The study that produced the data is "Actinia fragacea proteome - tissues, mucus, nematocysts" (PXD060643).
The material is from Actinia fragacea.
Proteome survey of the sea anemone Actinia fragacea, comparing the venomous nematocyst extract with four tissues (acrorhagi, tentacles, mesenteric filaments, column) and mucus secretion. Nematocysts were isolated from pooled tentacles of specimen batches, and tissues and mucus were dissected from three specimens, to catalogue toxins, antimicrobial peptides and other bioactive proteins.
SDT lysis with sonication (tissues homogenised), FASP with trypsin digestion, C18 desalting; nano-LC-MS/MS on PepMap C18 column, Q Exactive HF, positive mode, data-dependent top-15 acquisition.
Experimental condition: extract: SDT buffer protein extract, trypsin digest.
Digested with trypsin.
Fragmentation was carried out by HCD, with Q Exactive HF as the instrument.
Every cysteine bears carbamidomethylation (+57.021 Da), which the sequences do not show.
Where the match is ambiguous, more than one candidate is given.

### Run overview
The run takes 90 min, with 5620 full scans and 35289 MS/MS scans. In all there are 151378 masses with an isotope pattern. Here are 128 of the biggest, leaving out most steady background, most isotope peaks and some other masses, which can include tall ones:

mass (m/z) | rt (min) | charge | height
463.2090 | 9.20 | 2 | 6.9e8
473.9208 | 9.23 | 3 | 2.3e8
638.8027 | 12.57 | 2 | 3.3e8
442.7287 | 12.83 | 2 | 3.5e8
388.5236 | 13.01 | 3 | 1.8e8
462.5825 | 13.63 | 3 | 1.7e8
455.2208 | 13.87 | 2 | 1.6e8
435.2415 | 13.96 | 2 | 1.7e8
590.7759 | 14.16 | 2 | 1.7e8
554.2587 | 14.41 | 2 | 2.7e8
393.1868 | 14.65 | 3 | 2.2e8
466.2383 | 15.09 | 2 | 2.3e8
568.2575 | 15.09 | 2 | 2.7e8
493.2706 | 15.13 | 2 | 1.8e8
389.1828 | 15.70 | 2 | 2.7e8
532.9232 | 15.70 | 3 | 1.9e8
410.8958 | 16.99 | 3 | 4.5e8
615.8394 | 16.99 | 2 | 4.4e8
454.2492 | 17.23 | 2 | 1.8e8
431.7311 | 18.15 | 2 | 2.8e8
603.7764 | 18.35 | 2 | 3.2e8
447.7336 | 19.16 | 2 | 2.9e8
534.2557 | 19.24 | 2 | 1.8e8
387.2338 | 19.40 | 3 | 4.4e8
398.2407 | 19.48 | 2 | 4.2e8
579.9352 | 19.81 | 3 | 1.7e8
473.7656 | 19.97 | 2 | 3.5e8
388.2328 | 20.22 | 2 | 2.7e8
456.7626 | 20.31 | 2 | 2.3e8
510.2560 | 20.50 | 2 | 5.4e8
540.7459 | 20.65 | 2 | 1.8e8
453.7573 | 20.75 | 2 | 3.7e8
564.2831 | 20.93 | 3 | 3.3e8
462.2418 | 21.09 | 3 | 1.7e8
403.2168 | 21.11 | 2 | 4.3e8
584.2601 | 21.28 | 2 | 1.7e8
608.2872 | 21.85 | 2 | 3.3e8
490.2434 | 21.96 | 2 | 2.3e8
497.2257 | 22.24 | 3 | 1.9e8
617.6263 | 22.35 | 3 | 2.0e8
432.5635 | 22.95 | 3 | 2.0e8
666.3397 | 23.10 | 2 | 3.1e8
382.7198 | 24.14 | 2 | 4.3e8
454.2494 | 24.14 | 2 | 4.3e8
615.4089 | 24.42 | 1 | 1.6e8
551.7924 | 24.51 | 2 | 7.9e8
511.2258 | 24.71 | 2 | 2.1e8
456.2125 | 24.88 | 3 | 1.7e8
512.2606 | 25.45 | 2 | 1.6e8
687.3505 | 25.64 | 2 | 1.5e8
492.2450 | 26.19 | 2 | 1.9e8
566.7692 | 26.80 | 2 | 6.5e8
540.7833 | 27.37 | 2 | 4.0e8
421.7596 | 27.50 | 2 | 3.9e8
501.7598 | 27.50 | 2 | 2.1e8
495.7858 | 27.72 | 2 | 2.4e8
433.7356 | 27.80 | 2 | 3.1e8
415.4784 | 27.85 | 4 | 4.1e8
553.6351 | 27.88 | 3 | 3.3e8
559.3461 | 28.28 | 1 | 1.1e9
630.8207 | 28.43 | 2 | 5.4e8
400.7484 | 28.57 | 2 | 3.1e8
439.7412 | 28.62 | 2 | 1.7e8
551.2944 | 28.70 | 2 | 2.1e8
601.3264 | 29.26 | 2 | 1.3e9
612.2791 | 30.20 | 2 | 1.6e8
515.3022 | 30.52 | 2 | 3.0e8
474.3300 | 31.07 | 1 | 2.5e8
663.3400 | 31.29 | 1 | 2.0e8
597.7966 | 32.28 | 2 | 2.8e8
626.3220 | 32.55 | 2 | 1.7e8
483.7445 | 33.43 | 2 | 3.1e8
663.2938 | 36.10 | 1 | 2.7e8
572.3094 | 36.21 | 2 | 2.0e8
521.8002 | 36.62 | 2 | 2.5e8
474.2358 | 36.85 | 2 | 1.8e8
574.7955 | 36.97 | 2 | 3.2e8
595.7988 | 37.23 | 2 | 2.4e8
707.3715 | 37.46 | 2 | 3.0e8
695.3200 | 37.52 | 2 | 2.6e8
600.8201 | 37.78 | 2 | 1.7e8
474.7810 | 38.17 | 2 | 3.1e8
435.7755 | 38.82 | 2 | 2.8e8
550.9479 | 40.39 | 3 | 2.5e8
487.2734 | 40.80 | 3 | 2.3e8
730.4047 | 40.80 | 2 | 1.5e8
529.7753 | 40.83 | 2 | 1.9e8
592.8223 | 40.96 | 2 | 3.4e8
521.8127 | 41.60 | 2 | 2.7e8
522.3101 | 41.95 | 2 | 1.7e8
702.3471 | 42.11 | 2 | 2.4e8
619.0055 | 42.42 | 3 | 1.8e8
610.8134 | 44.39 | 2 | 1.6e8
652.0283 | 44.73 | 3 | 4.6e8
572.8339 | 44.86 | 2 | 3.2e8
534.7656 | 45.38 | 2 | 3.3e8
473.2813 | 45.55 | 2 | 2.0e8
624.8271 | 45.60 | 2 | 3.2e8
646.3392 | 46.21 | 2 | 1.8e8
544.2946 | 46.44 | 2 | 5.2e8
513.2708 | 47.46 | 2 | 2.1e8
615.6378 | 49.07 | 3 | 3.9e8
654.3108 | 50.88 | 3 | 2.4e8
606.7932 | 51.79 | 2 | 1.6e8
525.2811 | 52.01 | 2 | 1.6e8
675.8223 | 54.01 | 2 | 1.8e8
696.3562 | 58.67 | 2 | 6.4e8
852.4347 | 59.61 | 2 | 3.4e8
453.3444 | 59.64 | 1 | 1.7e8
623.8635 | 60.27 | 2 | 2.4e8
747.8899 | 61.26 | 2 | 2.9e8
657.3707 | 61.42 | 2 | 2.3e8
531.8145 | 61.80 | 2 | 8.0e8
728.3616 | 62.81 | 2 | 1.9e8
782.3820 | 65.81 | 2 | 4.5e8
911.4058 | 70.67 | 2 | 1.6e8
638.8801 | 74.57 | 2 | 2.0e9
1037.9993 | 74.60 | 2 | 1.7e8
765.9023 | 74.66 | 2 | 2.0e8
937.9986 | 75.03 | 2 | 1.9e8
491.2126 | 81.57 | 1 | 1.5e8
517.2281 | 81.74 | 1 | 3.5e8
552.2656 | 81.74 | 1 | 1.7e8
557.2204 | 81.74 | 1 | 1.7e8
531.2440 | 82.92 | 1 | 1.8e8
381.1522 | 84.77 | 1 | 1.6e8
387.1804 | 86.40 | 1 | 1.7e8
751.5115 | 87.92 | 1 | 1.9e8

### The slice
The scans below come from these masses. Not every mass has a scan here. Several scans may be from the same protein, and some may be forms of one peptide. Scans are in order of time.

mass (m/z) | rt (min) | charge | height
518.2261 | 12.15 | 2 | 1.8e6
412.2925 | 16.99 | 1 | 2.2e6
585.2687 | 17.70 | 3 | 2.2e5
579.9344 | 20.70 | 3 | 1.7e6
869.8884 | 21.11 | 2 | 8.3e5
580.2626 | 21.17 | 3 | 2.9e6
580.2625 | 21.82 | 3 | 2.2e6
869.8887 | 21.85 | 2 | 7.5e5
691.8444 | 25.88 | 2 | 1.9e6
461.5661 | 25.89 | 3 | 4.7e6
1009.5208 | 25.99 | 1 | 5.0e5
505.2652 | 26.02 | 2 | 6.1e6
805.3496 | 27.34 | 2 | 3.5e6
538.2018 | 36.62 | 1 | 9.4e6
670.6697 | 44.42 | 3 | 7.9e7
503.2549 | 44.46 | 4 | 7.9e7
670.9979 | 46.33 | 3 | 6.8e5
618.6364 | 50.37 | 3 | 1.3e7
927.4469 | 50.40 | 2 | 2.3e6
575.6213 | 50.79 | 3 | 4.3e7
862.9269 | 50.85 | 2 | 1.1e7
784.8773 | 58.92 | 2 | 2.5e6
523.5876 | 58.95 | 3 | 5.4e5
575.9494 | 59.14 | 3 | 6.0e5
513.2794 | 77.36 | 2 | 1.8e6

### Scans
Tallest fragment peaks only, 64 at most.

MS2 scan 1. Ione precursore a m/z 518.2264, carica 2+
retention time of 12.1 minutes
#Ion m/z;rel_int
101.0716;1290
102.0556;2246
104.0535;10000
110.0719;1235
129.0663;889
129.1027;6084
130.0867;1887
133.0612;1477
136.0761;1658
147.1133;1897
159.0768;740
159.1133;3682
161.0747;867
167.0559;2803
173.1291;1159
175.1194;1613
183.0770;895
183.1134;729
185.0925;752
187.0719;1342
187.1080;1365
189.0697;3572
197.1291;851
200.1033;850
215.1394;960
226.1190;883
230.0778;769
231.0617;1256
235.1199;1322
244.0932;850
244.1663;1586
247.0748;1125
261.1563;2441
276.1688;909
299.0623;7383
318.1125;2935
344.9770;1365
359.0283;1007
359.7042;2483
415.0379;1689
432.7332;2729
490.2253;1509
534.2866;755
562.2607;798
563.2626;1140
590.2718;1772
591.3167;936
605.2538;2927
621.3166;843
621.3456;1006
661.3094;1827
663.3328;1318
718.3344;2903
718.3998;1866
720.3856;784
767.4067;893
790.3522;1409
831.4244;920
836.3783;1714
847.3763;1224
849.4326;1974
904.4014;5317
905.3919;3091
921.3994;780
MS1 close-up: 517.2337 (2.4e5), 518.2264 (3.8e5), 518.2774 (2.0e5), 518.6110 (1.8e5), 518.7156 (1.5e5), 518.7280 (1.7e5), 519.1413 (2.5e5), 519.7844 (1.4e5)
Top candidate: MGEIDNDNK
Conf.: high, 99%
Peaks accounted for:
102.06 immonium E
104.05 immonium M
129.10 y1-H2O
130.09 y1-NH3
147.11 y1
161.07 a2
189.07 b2
261.16 y2
318.11 b3
490.23 y4
605.25 y5
718.33 y6
847.38 y7
904.40 y8

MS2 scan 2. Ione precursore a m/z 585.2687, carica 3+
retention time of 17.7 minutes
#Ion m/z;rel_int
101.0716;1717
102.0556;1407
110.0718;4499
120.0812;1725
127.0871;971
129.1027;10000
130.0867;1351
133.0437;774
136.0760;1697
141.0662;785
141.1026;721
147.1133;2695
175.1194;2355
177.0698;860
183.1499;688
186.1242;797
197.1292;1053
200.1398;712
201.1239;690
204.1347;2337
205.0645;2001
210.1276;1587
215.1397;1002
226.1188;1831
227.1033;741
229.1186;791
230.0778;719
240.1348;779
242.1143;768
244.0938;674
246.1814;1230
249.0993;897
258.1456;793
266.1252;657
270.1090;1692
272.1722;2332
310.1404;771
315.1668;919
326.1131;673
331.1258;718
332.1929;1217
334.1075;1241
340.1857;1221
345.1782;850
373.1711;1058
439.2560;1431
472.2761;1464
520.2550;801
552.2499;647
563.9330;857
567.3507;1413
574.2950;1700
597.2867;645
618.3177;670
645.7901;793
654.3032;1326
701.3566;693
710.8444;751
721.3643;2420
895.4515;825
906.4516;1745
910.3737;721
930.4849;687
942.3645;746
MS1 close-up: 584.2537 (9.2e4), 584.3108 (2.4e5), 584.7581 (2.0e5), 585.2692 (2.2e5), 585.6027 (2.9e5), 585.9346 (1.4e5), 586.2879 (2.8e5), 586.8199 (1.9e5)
Top candidate: M[Oxidation]GEIDNDNKFNQQGK
Conf.: high, 99%
Peaks accounted for:
101.07 immonium Q
102.06 immonium E
120.08 immonium F
129.10 y1-H2O
130.09 y1-NH3
141.07 b2-CH4SO
147.11 y1
177.07 a2
186.12 y2-H2O
204.13 y2
205.06 b2
270.11 b3-CH4SO
315.17 y3-NH3
332.19 y3
334.11 b3
563.93 precursor-CH4SO+++
574.30 y5
645.79 y11-NH3++
654.30 y11++
710.84 y12++
721.36 y6

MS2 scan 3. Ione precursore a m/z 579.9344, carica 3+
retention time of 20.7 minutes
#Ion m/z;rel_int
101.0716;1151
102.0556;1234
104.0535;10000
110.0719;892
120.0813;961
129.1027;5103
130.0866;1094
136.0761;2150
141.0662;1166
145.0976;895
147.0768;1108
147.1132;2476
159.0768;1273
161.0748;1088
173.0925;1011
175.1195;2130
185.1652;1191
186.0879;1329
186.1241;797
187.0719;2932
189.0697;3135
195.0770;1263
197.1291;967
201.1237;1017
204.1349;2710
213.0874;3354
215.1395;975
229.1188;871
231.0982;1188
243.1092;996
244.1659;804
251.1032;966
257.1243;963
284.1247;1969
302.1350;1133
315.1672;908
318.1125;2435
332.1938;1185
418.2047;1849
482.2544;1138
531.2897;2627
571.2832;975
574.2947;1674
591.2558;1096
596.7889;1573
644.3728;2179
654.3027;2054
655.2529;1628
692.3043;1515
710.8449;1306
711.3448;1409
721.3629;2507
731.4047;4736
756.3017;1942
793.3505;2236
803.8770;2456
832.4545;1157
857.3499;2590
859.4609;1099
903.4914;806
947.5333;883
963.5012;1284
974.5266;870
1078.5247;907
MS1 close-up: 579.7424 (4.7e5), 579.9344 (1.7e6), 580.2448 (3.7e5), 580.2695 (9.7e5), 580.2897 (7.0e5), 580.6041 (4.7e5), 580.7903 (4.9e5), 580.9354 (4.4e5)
Against scan 2, the neutral mass is about 16.00 Da lighter. Recurring here: scan 2's y1, y2, y3, y5, y6, y11++ and y12++. Moved by the same mass: scan 2's b3 to 318.11.
Top candidate: MGEIDNDNKFNQQGK
Conf.: high, 99%
Peaks accounted for:
101.07 immonium Q
102.06 immonium E
104.05 immonium M
120.08 immonium F
129.10 y1-H2O
130.09 y1-NH3
147.11 y1
161.07 a2
186.12 y2-H2O
189.07 b2
204.13 y2
315.17 y3-NH3
318.11 b3
332.19 y3
482.25 y8++
574.29 y5
596.79 y10++
654.30 y11++
710.84 y12++
711.34 y12++ isotope
721.36 y6
803.88 y14++
963.50 y8
1078.52 y9
Further peaks fit a co-eluting peptide: ADNQSLINER (2+), giving y1 175.12, b2 187.07, y3 418.20, y4 531.29, y5 644.37, y6 731.40, y7 859.46

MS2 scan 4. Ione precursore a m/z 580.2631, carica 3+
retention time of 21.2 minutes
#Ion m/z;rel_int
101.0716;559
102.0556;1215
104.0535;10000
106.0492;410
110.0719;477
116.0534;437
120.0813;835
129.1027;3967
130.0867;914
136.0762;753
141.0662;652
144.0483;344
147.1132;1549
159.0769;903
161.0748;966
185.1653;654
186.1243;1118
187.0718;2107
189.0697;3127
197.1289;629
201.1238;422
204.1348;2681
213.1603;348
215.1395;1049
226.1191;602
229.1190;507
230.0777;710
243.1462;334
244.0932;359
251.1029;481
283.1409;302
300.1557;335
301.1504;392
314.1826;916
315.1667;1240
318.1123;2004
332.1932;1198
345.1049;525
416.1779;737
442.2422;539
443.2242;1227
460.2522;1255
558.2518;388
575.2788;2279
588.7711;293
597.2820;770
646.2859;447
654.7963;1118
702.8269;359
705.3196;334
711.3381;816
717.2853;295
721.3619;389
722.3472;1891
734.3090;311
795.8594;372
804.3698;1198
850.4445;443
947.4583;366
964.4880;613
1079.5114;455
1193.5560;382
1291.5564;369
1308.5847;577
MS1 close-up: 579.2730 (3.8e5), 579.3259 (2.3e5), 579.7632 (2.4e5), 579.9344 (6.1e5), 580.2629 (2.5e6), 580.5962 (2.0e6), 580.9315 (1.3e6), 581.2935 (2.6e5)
Compared with scan 3, the neutral mass is about 0.99 Da heavier. Recurring here: scan 3's b2, b3, y1, y2 and y3. Shifted by that mass, divided by the ion's charge: that scan's y5 to 575.28, y6 to 722.35, y8 to 964.49, y9 to 1079.51, y10++ to 597.28.
Top candidate: MGEIDNDNKFN[Deamidated]QQGK
Conf.: high, 99%
Peaks accounted for:
101.07 immonium Q
102.06 immonium E
104.05 immonium M
120.08 immonium F
129.10 y1-H2O
130.09 y1-NH3
147.11 y1
159.08 int. GE-CO
161.07 a2
186.12 y2-H2O
187.07 int. GE
189.07 b2
201.12 int. ID-CO
204.13 y2
229.12 int. ID
230.08 int. DN
243.15 int. NK
244.09 int. N[Deamidated]Q
300.16 int. GEI
314.18 y3-H2O
315.17 y3-NH3
318.11 b3
332.19 y3
345.10 int. DND
442.24 y4-H2O
443.22 y4-NH3
460.25 y4
558.25 y5-NH3
575.28 y5
588.77 y10-NH3++
597.28 y10++
646.29 y11-NH3++
654.80 y11++
702.83 y12-NH3++
705.32 y6-NH3
711.34 y12++
722.35 y6
795.86 y14-NH3++
804.37 y14++
850.44 y7
947.46 y8-NH3
964.49 y8
1079.51 y9
1193.56 y10
1291.56 y11-NH3
1308.58 y11

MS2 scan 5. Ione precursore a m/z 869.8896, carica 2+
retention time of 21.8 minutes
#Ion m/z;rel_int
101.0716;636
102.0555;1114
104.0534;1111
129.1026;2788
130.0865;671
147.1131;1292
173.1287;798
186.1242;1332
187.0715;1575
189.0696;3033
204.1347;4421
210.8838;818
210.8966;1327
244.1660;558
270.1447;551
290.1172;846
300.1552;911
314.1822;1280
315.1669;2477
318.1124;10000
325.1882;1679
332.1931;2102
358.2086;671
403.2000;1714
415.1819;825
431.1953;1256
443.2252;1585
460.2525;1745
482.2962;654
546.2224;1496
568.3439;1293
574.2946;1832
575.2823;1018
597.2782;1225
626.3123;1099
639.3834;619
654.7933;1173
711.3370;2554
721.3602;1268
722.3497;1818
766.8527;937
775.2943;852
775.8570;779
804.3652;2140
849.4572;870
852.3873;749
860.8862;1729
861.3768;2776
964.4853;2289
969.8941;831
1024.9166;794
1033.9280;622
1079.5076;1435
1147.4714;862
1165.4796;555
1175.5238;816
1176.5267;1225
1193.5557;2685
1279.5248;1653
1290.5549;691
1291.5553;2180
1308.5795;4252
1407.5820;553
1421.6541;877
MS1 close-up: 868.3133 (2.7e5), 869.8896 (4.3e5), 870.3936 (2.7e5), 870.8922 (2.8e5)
The same neutral mass as scan 4, at another charge. A modification may sit on another residue here, which would move the fragments between the two sites. The peaks in common include scan 4's y8, y9, y10, y10++, y11, y11++, y12++ and y14++.
Top candidate: MGEIDNDN[Deamidated]KFNQQGK
Conf.: high, 99%
Peaks accounted for:
101.07 immonium Q
102.06 immonium E
104.05 immonium M
129.10 y1-H2O
130.09 y1-NH3
147.11 y1
186.12 y2-H2O
187.07 int. GE
189.07 b2
204.13 y2
290.12 a3
300.16 int. GEI
314.18 y3-H2O
315.17 y3-NH3
318.11 b3
332.19 y3
403.20 a4
415.18 int. GEID
431.20 b4
443.23 y4-NH3
460.25 y4
546.22 b5
574.29 y5
597.28 y10++
654.79 y11++
711.34 y12++
721.36 y6
766.85 y13-H2O++
775.29 b7
775.86 y13++
804.37 y14++
849.46 y7
860.89 precursor-H2O++
861.38 precursor-NH3++
964.49 y8
1079.51 y9
1147.47 b10-H2O
1165.48 b10
1176.53 y10-NH3
1193.56 y10
1279.52 b11
1291.56 y11-NH3
1308.58 y11
1407.58 b12
1421.65 y12

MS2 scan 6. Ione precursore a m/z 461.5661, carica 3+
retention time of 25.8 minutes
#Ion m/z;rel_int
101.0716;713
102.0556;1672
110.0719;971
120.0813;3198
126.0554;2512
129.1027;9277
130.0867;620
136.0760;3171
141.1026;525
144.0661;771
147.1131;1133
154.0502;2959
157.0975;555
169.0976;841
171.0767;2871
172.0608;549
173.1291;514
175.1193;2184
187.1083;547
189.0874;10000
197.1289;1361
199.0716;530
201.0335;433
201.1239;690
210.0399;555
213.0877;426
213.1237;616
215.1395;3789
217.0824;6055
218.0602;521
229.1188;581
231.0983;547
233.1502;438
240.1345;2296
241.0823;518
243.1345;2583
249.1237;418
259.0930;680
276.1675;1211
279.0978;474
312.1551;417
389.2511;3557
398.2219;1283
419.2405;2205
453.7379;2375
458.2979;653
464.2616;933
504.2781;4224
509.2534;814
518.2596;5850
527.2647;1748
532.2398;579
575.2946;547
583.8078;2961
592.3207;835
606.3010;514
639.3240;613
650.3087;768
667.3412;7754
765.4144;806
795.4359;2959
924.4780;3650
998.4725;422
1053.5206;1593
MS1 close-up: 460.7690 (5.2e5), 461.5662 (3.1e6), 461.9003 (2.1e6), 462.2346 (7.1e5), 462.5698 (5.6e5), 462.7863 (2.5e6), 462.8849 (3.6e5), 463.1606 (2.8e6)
Top candidate: SEIEEKYDLTR
Conf.: high, 99%
Peaks accounted for:
102.06 immonium E
136.08 immonium Y
175.12 y1
189.09 a2
197.13 int. LT-H2O
199.07 b2-H2O
201.12 int. DL-CO
215.14 int. LT
217.08 b2
229.12 int. DL
231.10 int. EE-CO
241.08 int. EE-H2O
243.13 int. EI
259.09 int. EE
276.17 y2
279.10 int. YD
312.16 b3-H2O
389.25 y3
398.22 y6++
453.74 y7-H2O++
504.28 y4
518.26 y8-H2O++
527.26 y8++
575.29 y9-NH3++
583.81 y9++
639.32 y10-H2O++
650.31 y5-NH3
667.34 y5
795.44 y6
924.48 y7
1053.52 y8

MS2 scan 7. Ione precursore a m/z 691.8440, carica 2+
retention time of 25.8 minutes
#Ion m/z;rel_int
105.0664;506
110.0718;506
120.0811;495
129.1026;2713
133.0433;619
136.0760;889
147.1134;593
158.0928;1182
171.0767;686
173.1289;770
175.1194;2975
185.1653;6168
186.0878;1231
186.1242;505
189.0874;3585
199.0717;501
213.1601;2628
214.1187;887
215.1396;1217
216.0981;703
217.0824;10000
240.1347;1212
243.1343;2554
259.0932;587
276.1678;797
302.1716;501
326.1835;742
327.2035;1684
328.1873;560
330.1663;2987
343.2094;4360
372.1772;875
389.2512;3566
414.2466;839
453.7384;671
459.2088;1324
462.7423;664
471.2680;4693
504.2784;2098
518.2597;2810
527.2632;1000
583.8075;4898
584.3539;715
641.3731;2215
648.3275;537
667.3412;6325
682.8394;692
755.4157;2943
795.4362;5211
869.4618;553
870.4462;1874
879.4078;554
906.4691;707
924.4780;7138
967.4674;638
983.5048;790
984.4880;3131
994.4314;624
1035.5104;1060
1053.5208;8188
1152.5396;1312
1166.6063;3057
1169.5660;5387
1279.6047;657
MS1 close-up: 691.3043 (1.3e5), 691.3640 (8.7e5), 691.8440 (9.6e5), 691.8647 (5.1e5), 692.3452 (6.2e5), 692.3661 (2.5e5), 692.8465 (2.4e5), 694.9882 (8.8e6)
Same neutral mass as scan 6, at another charge and at about the same time. Recurring here: that scan's y3, y4, y5, y6, y7, y8, y8++ and y9++.
Top candidate: SEIEEKYDLTR
Conf.: high, 99%
Peaks accounted for:
136.08 immonium Y
158.09 y1-NH3
175.12 y1
189.09 a2
199.07 b2-H2O
215.14 int. LT
217.08 b2
243.13 int. EI
259.09 int. EE
276.17 y2
302.17 a3
330.17 b3
372.18 int. EIE
389.25 y3
453.74 y7-H2O++
459.21 b4
462.74 y7++
504.28 y4
518.26 y8-H2O++
527.26 y8++
583.81 y9++
648.33 y10++
667.34 y5
682.84 precursor-H2O++
795.44 y6
879.41 b7
906.47 y7-H2O
924.48 y7
994.43 b8
1035.51 y8-H2O
1053.52 y8
1166.61 y9

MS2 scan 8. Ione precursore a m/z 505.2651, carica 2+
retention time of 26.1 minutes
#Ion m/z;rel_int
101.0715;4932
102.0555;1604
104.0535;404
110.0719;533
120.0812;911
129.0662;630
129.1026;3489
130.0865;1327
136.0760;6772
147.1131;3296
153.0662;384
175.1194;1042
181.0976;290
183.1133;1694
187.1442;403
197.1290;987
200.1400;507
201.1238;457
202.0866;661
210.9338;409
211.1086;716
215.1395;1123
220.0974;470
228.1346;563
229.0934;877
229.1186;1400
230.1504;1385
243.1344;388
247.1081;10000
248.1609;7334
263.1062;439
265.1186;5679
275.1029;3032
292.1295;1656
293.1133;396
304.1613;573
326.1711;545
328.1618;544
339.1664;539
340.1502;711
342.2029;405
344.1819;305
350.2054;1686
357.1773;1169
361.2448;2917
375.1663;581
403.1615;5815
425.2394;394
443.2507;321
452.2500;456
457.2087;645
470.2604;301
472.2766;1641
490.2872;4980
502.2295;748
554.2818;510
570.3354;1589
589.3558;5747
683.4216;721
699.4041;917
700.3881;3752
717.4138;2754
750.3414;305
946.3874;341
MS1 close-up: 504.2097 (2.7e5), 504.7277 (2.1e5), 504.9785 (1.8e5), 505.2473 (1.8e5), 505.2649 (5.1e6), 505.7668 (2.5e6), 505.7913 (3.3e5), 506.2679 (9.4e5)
Top candidate: EYQVEITK
Conf.: high, 99%
Peaks accounted for:
101.07 immonium Q
102.06 a1
129.10 y1-H2O
130.09 y1-NH3
136.08 immonium Y
147.11 y1
187.14 int. IT-CO
197.13 int. IT-H2O
200.14 int. QV-CO
201.12 int. VE-CO
211.11 int. VE-H2O
215.14 int. IT
228.13 int. QV
229.12 int. VE
230.15 y2-H2O
243.13 int. EI
248.16 y2
265.12 a2
275.10 b2-H2O
292.13 int. YQ
293.11 b2
326.17 int. EIT-H2O
339.17 int. QVE-H2O
342.20 int. VEI
344.18 int. EIT
350.21 y6-H2O++
357.18 int. QVE
361.24 y3
403.16 b3-H2O
443.25 int. VEIT
470.26 int. QVEI
472.28 y4-H2O
490.29 y4
502.23 b4-H2O
589.36 y5
699.40 y6-H2O
700.39 y6-NH3
717.41 y6

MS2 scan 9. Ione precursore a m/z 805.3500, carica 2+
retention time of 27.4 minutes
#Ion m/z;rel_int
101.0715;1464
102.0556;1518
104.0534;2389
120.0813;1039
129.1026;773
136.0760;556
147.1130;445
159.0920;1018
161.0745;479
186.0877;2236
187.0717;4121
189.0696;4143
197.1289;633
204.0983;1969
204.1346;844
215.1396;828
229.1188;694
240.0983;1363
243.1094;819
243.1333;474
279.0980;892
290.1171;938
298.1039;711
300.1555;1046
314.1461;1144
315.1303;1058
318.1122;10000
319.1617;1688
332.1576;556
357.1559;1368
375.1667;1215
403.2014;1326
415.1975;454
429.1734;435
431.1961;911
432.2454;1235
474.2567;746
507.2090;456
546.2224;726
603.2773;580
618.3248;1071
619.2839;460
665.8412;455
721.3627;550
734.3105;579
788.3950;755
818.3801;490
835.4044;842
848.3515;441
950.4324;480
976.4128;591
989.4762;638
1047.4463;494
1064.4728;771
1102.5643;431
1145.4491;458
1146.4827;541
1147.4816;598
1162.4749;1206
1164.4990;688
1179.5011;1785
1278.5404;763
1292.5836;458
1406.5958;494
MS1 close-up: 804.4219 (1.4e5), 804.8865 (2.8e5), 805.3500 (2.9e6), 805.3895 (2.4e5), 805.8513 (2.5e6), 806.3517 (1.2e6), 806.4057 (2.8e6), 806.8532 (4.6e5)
Compared with scan 3, the neutral mass is about 128.10 Da lighter. Recurring here: that scan's b2 and b3. Moved by the same mass: scan 3's y3 to 204.10 (y2 here), y8 to 835.40 (y7 here), y9 to 950.43 (y8 here).
Top candidate: MGEIDNDNKFNQQG
Conf.: high, 99%
Peaks accounted for:
101.07 immonium Q
102.06 immonium E
104.05 immonium M
120.08 immonium F
161.07 a2
186.09 y2-H2O
187.07 y2-NH3
189.07 b2
204.10 y2
215.14 int. EI-CO
229.12 int. ID
243.11 int. NQ
243.13 int. EI
290.12 a3
300.16 int. GEI
314.15 y3-H2O
315.13 y3-NH3
318.11 b3
332.16 y3
403.20 a4
429.17 y4-NH3
431.20 b4
546.22 b5
721.36 y6
818.38 y7-NH3
835.40 y7
950.43 y8
1047.45 y9-NH3
1064.47 y9
1146.48 b10-H2O
1147.48 b10-NH3
1162.47 y10-NH3
1164.50 b10
1179.50 y10
1278.54 b11
1292.58 y11
1406.60 b12

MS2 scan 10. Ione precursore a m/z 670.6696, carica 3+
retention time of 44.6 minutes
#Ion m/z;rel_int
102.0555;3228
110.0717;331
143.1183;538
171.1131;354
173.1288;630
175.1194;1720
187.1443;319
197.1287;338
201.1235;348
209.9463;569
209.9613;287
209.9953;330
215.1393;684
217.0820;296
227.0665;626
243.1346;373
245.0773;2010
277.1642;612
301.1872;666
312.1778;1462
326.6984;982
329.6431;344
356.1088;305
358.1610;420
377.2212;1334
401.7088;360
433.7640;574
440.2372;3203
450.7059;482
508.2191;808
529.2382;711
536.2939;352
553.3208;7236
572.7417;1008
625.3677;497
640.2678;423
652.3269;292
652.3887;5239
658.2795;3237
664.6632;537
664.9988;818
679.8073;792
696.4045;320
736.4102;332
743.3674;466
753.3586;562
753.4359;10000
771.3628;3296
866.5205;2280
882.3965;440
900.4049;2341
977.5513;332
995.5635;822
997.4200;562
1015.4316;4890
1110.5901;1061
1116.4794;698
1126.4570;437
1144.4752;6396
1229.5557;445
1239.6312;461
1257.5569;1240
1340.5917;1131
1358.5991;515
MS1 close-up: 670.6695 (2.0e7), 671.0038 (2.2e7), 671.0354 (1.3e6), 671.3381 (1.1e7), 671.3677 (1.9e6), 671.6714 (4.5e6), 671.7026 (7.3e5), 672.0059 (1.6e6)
Top candidate: ERNEELEDELTVLQHR
Conf.: high, 99%
Peaks accounted for:
102.06 a1
110.07 immonium H
173.13 int. TV-CO
175.12 y1
187.14 int. LT-CO
197.13 int. LT-H2O
201.12 int. TV
215.14 int. LT
217.08 int. ED-CO
227.07 int. ED-H2O
243.13 int. EL
245.08 int. ED
277.16 y4++
312.18 y2
326.70 y5++
329.64 b5++
358.16 int. LED
377.22 y6++
433.76 y7++
440.24 y3
450.71 b7++
508.22 b8++
529.24 b4
536.29 y4-NH3
553.32 y4
572.74 b9++
640.27 b5-H2O
652.39 y5
658.28 b5
664.66 precursor-H2O+++
665.00 precursor-NH3+++
679.81 b11++
736.41 y6-NH3
743.37 a6
753.36 b6-H2O
753.44 y6
771.36 b6
866.52 y7
882.40 b7-H2O
900.40 b7
977.55 y8-H2O
995.56 y8
997.42 b8-H2O
1015.43 b8
1110.59 y9
1116.48 a9
1126.46 b9-H2O
1144.48 b9
1239.63 y10
1257.56 b10
1340.59 b11-H2O
1358.60 b11

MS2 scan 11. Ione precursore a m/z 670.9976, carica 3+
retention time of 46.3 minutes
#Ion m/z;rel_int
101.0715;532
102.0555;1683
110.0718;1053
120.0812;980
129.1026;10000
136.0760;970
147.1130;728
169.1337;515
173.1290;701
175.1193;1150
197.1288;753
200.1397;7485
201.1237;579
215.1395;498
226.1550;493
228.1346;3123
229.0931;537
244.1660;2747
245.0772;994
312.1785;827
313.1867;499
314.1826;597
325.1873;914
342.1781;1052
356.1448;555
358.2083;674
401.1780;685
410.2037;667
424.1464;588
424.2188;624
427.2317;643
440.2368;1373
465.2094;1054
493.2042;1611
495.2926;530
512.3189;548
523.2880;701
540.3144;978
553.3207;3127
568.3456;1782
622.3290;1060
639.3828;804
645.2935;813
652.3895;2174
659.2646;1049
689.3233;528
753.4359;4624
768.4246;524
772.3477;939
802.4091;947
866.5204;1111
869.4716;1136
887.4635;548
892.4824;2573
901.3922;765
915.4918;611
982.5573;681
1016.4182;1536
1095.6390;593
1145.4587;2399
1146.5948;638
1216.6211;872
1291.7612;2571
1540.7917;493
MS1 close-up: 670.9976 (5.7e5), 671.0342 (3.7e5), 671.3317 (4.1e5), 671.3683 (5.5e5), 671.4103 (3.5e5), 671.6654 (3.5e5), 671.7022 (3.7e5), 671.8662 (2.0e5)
Against scan 10, the neutral mass is about 0.98 Da heavier. The peaks in common include scan 10's y1, y2, y3, y4, y5, y6 and y7. Moved by the same mass: that scan's b5 to 659.26, b6 to 772.35, b7 to 901.39, b8 to 1016.42, b9 to 1145.46.
Top candidate: ERN[Deamidated]EELEDELTVLQHR
Conf.: fairly high, 95%
Peaks accounted for:
101.07 immonium Q
102.06 a1
110.07 immonium H
175.12 y1
312.18 y2
401.18 b3
440.24 y3
553.32 y4
652.39 y5
659.26 b5
753.44 y6
772.35 b6
866.52 y7
901.39 b7
1016.42 b8
1145.46 b9

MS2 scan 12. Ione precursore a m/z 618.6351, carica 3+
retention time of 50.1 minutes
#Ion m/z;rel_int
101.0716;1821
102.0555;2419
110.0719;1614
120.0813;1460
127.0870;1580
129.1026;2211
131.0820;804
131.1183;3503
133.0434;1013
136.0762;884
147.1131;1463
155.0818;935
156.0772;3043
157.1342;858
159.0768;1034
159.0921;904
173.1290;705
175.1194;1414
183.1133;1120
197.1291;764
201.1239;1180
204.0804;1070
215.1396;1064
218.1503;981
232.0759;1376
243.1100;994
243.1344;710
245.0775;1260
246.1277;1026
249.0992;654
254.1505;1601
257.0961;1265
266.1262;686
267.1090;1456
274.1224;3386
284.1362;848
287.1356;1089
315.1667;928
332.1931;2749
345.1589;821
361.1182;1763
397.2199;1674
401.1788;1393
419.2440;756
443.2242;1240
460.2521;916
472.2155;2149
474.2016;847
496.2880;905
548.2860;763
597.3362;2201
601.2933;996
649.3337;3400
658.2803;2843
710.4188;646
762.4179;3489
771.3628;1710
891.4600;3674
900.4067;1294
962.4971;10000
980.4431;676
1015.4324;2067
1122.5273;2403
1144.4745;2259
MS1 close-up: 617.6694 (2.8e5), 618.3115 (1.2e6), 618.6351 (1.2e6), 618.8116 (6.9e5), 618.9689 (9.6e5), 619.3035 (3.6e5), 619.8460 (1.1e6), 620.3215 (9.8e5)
Compared with scan 10, this peptide measures about 156.10 Da lighter. Shared peaks include that scan's b5, b6, b7, b8 and b9. Moved by the same mass: that scan's y2 to 156.08 (y1 here), y3 to 284.14 (y2 here), y4 to 397.22 (y3 here), y5 to 496.29 (y4 here), y6 to 597.34 (y5 here).
Top candidate: ERNEELEDELTVLQH
Conf.: high, 99%
Peaks accounted for:
101.07 immonium Q
102.06 a1
110.07 immonium H
156.08 y1
266.13 y2-H2O
267.11 y2-NH3
284.14 y2
397.22 y3
496.29 y4
597.34 y5
658.28 b5
710.42 y6
771.36 b6
900.41 b7
1015.43 b8
1144.47 b9

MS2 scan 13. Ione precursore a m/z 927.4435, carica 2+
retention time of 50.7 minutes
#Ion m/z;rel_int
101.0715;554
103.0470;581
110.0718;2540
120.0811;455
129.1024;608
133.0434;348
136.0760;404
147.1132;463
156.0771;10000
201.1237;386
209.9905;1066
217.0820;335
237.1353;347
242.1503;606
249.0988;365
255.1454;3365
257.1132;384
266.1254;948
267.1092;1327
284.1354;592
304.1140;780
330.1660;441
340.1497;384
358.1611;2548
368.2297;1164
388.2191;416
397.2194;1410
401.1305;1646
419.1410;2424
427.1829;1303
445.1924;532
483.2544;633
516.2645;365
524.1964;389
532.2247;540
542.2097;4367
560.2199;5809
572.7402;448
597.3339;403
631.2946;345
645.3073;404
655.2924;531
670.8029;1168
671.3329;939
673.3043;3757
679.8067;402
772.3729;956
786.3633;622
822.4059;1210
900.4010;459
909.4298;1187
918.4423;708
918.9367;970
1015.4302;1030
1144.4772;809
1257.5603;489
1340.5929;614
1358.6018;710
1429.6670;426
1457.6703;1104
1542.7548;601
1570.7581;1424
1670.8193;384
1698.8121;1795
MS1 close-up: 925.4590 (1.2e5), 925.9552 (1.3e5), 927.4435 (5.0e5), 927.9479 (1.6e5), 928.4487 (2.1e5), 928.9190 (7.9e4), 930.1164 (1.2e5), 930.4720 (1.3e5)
Same neutral mass as scan 12, in a different charge state. The peaks in common include scan 12's b7, b8, b9, y1, y2, y3 and y5.
Top candidate: ERNEELEDELTVLQH
Conf.: fairly high, 90%
Peaks accounted for:
101.07 immonium Q
110.07 immonium H
156.08 y1
266.13 y2-H2O
267.11 y2-NH3
284.14 y2
340.15 int. LED-H2O
358.16 int. LED
397.22 y3
572.74 b9++
597.33 y5
670.80 b11-H2O++
679.81 b11++
900.40 b7
918.44 precursor-H2O++
918.94 precursor-NH3++
1015.43 b8
1144.48 b9
1257.56 b10
1340.59 b11-H2O
1358.60 b11
1457.67 b12
1542.75 a13
1570.76 b13
1670.82 a14
1698.81 b14

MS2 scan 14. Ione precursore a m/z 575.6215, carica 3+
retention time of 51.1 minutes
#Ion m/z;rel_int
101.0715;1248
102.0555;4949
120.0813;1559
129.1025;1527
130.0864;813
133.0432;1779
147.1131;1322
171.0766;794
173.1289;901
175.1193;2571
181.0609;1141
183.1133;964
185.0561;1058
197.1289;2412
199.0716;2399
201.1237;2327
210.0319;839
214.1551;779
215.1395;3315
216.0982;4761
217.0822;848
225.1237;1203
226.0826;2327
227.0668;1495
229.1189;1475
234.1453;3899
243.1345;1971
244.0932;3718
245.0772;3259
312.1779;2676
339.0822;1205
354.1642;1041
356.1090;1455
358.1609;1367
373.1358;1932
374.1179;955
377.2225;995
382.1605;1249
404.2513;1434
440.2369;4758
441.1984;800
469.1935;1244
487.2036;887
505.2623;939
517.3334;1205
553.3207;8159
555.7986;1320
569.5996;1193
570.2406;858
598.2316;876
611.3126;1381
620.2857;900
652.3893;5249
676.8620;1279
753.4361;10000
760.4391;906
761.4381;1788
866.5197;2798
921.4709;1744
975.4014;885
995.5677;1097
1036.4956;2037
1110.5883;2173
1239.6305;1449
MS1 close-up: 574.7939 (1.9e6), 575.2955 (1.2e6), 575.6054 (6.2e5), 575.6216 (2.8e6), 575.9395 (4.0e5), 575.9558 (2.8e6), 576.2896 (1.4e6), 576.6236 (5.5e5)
Relative to scan 10, the neutral mass is about 285.14 Da lighter. Recurring here: scan 10's y4, y5, y6, y6++, y7, y8, y9 and y10. Shifted by that mass: scan 10's b4 to 244.09 (b2 here), b5 to 373.14 (b3 here).
Top candidate: NEELEDELTVLQHR
Conf.: high, 99%
Peaks accounted for:
101.07 immonium Q
102.06 immonium E
173.13 int. TV-CO
175.12 y1
183.11 int. TV-H2O
197.13 int. LT-H2O
201.12 int. TV
215.14 int. LT
216.10 a2
217.08 int. ED-CO
225.12 int. EL-H2O
226.08 b2-H2O
227.07 b2-NH3
243.13 int. EL
244.09 b2
245.08 int. ED
312.18 y2
356.11 b3-NH3
358.16 int. LED
373.14 b3
374.12 int. EDE
377.22 y6++
440.24 y3
469.19 b4-NH3
487.20 int. ELED
553.32 y4
555.80 y9++
598.23 b5-NH3
611.31 y10-H2O++
652.39 y5
676.86 y11++
753.44 y6
866.52 y7
995.57 y8
1110.59 y9
1239.63 y10

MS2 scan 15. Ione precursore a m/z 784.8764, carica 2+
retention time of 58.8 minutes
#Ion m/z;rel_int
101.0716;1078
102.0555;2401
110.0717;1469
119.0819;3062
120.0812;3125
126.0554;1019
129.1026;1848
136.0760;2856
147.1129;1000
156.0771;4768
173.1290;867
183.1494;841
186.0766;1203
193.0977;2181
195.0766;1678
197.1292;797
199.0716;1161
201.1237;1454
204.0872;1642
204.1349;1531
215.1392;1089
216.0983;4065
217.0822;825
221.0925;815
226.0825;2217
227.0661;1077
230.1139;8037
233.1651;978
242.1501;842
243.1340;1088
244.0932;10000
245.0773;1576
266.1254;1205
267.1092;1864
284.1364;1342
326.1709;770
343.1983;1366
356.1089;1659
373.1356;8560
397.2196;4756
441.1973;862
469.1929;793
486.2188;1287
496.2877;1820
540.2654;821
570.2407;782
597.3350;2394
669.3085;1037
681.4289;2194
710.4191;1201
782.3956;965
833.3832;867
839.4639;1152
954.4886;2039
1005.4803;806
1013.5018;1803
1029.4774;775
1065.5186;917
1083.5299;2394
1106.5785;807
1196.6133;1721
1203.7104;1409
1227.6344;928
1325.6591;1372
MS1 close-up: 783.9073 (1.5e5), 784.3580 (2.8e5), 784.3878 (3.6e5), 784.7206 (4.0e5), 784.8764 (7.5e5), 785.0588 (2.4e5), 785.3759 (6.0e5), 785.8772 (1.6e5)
Compared with scan 14, this peptide measures about 156.10 Da lighter. Shared peaks include scan 14's b2 and b3. Moved by the same mass: scan 14's y2 to 156.08 (y1 here), y3 to 284.14 (y2 here), y4 to 397.22 (y3 here), y5 to 496.29 (y4 here), y6 to 597.34 (y5 here).
Top candidate: NEELEDELTVLQH
Conf.: high, 99%
Peaks accounted for:
101.07 immonium Q
102.06 immonium E
110.07 immonium H
156.08 y1
173.13 int. TV-CO
197.13 int. LT-H2O
201.12 int. TV
215.14 int. LT
216.10 a2
217.08 int. ED-CO
226.08 b2-H2O
227.07 b2-NH3
242.15 int. LQ
243.13 int. EL
244.09 b2
245.08 int. ED
266.13 y2-H2O
267.11 y2-NH3
284.14 y2
356.11 b3-NH3
373.14 b3
397.22 y3
469.19 b4-NH3
486.22 b4
496.29 y4
597.34 y5
710.42 y6
839.46 y7
954.49 y8
1065.52 y9-H2O
1083.53 y9
1196.61 y10
1325.66 y11

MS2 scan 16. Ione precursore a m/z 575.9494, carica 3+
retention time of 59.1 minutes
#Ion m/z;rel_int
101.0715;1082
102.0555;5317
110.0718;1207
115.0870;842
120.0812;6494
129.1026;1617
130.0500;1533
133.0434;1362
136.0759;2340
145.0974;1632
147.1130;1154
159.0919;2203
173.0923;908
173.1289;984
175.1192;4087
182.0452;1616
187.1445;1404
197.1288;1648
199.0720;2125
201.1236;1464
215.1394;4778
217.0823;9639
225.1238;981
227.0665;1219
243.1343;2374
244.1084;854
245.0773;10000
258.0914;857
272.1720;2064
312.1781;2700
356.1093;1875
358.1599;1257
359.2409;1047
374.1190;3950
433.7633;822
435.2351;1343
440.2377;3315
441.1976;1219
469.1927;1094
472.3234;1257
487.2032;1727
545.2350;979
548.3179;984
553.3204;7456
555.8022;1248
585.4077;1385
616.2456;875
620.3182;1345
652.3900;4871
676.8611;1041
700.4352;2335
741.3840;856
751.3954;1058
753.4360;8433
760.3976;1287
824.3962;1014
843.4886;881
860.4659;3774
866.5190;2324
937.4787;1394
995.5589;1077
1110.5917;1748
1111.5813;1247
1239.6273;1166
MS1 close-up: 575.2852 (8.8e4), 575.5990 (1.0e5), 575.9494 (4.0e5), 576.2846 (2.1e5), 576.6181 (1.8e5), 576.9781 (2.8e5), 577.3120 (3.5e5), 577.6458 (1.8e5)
Against scan 14, this peptide measures about 0.98 Da heavier. The peaks in common include that scan's y5, y6, y7, y8, y9, y9++, y10 and y11++. Moved by the same mass: scan 14's b2 to 245.08, b3 to 374.12.
Top candidate: N[Deamidated]EELEDELTVLQHR
Conf.: high, 98%
Peaks accounted for:
101.07 immonium Q
102.06 immonium E
110.07 immonium H
173.13 int. TV-CO
175.12 y1
187.14 int. LT-CO
197.13 int. LT-H2O
201.12 int. TV
215.14 int. LT
217.08 a2
225.12 int. EL-H2O
227.07 b2-H2O
243.13 int. EL
245.08 b2
312.18 y2
356.11 b3-H2O
358.16 int. LED
374.12 b3
433.76 y7++
440.24 y3
469.19 b4-H2O
487.20 b4
553.32 y4
555.80 y9++
616.25 b5
620.32 y10++
652.39 y5
676.86 y11++
741.38 y12++
753.44 y6
866.52 y7
995.56 y8
1110.59 y9
1239.63 y10

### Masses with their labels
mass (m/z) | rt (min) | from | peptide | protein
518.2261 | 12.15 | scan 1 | MGEIDNDNK | Major antigen-like (A0A6P8ILG1)
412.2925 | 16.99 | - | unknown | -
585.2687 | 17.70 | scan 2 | M[Oxidation]GEIDNDNKFNQQGK | Major antigen-like (A0A6P8ILG1)
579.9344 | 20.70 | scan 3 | MGEIDNDNKFNQQGK | Major antigen-like (A0A6P8ILG1)
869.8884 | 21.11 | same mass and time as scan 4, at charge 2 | MGEIDNDNKFN[Deamidated]QQGK | Major antigen-like (A0A6P8ILG1)
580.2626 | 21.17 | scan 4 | MGEIDNDNKFN[Deamidated]QQGK | Major antigen-like (A0A6P8ILG1)
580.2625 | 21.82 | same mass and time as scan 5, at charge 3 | MGEIDNDN[Deamidated]KFNQQGK | Major antigen-like (A0A6P8ILG1)
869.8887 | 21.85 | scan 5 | MGEIDNDN[Deamidated]KFNQQGK | Major antigen-like (A0A6P8ILG1)
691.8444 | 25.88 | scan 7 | SEIEEKYDLTR | Major antigen-like (A0A6P8ILG1)
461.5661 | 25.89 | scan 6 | SEIEEKYDLTR | Major antigen-like (A0A6P8ILG1)
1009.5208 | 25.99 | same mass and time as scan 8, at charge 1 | EYQVEITK | Major antigen-like (A0A6P8ILG1)
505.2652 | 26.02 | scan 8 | EYQVEITK | Major antigen-like (A0A6P8ILG1)
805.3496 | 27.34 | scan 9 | MGEIDNDNKFNQQG | Major antigen-like (A0A6P8ILG1)
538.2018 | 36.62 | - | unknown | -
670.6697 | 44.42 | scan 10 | ERNEELEDELTVLQHR | Major antigen-like (A0A6P8ILG1)
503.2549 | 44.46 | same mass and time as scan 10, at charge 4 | ERNEELEDELTVLQHR | Major antigen-like (A0A6P8ILG1)
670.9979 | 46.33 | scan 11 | ERN[Deamidated]EELEDELTVLQHR | Major antigen-like (A0A6P8ILG1)
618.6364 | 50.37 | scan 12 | ERNEELEDELTVLQH | Major antigen-like (A0A6P8ILG1)
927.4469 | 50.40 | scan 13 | ERNEELEDELTVLQH | Major antigen-like (A0A6P8ILG1)
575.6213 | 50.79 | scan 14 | NEELEDELTVLQHR | Major antigen-like (A0A6P8ILG1)
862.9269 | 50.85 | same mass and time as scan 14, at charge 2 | NEELEDELTVLQHR | Major antigen-like (A0A6P8ILG1)
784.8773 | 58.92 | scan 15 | NEELEDELTVLQH | Major antigen-like (A0A6P8ILG1)
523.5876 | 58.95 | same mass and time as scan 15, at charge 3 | NEELEDELTVLQH | Major antigen-like (A0A6P8ILG1)
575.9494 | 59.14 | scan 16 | N[Deamidated]EELEDELTVLQHR | Major antigen-like (A0A6P8ILG1)
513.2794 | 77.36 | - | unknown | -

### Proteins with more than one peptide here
- Scans 1, 2, 3, 4, 5, 6, 7, 8, 9, 10, 11, 12, 13, 14, 15 and 16: 9 peptides of Major antigen-like (LOC116302485, A0A6P8ILG1, Actinia tenebrosa). These scans cover residues 2612-2653 and 2655-2662 of its 2835 residues.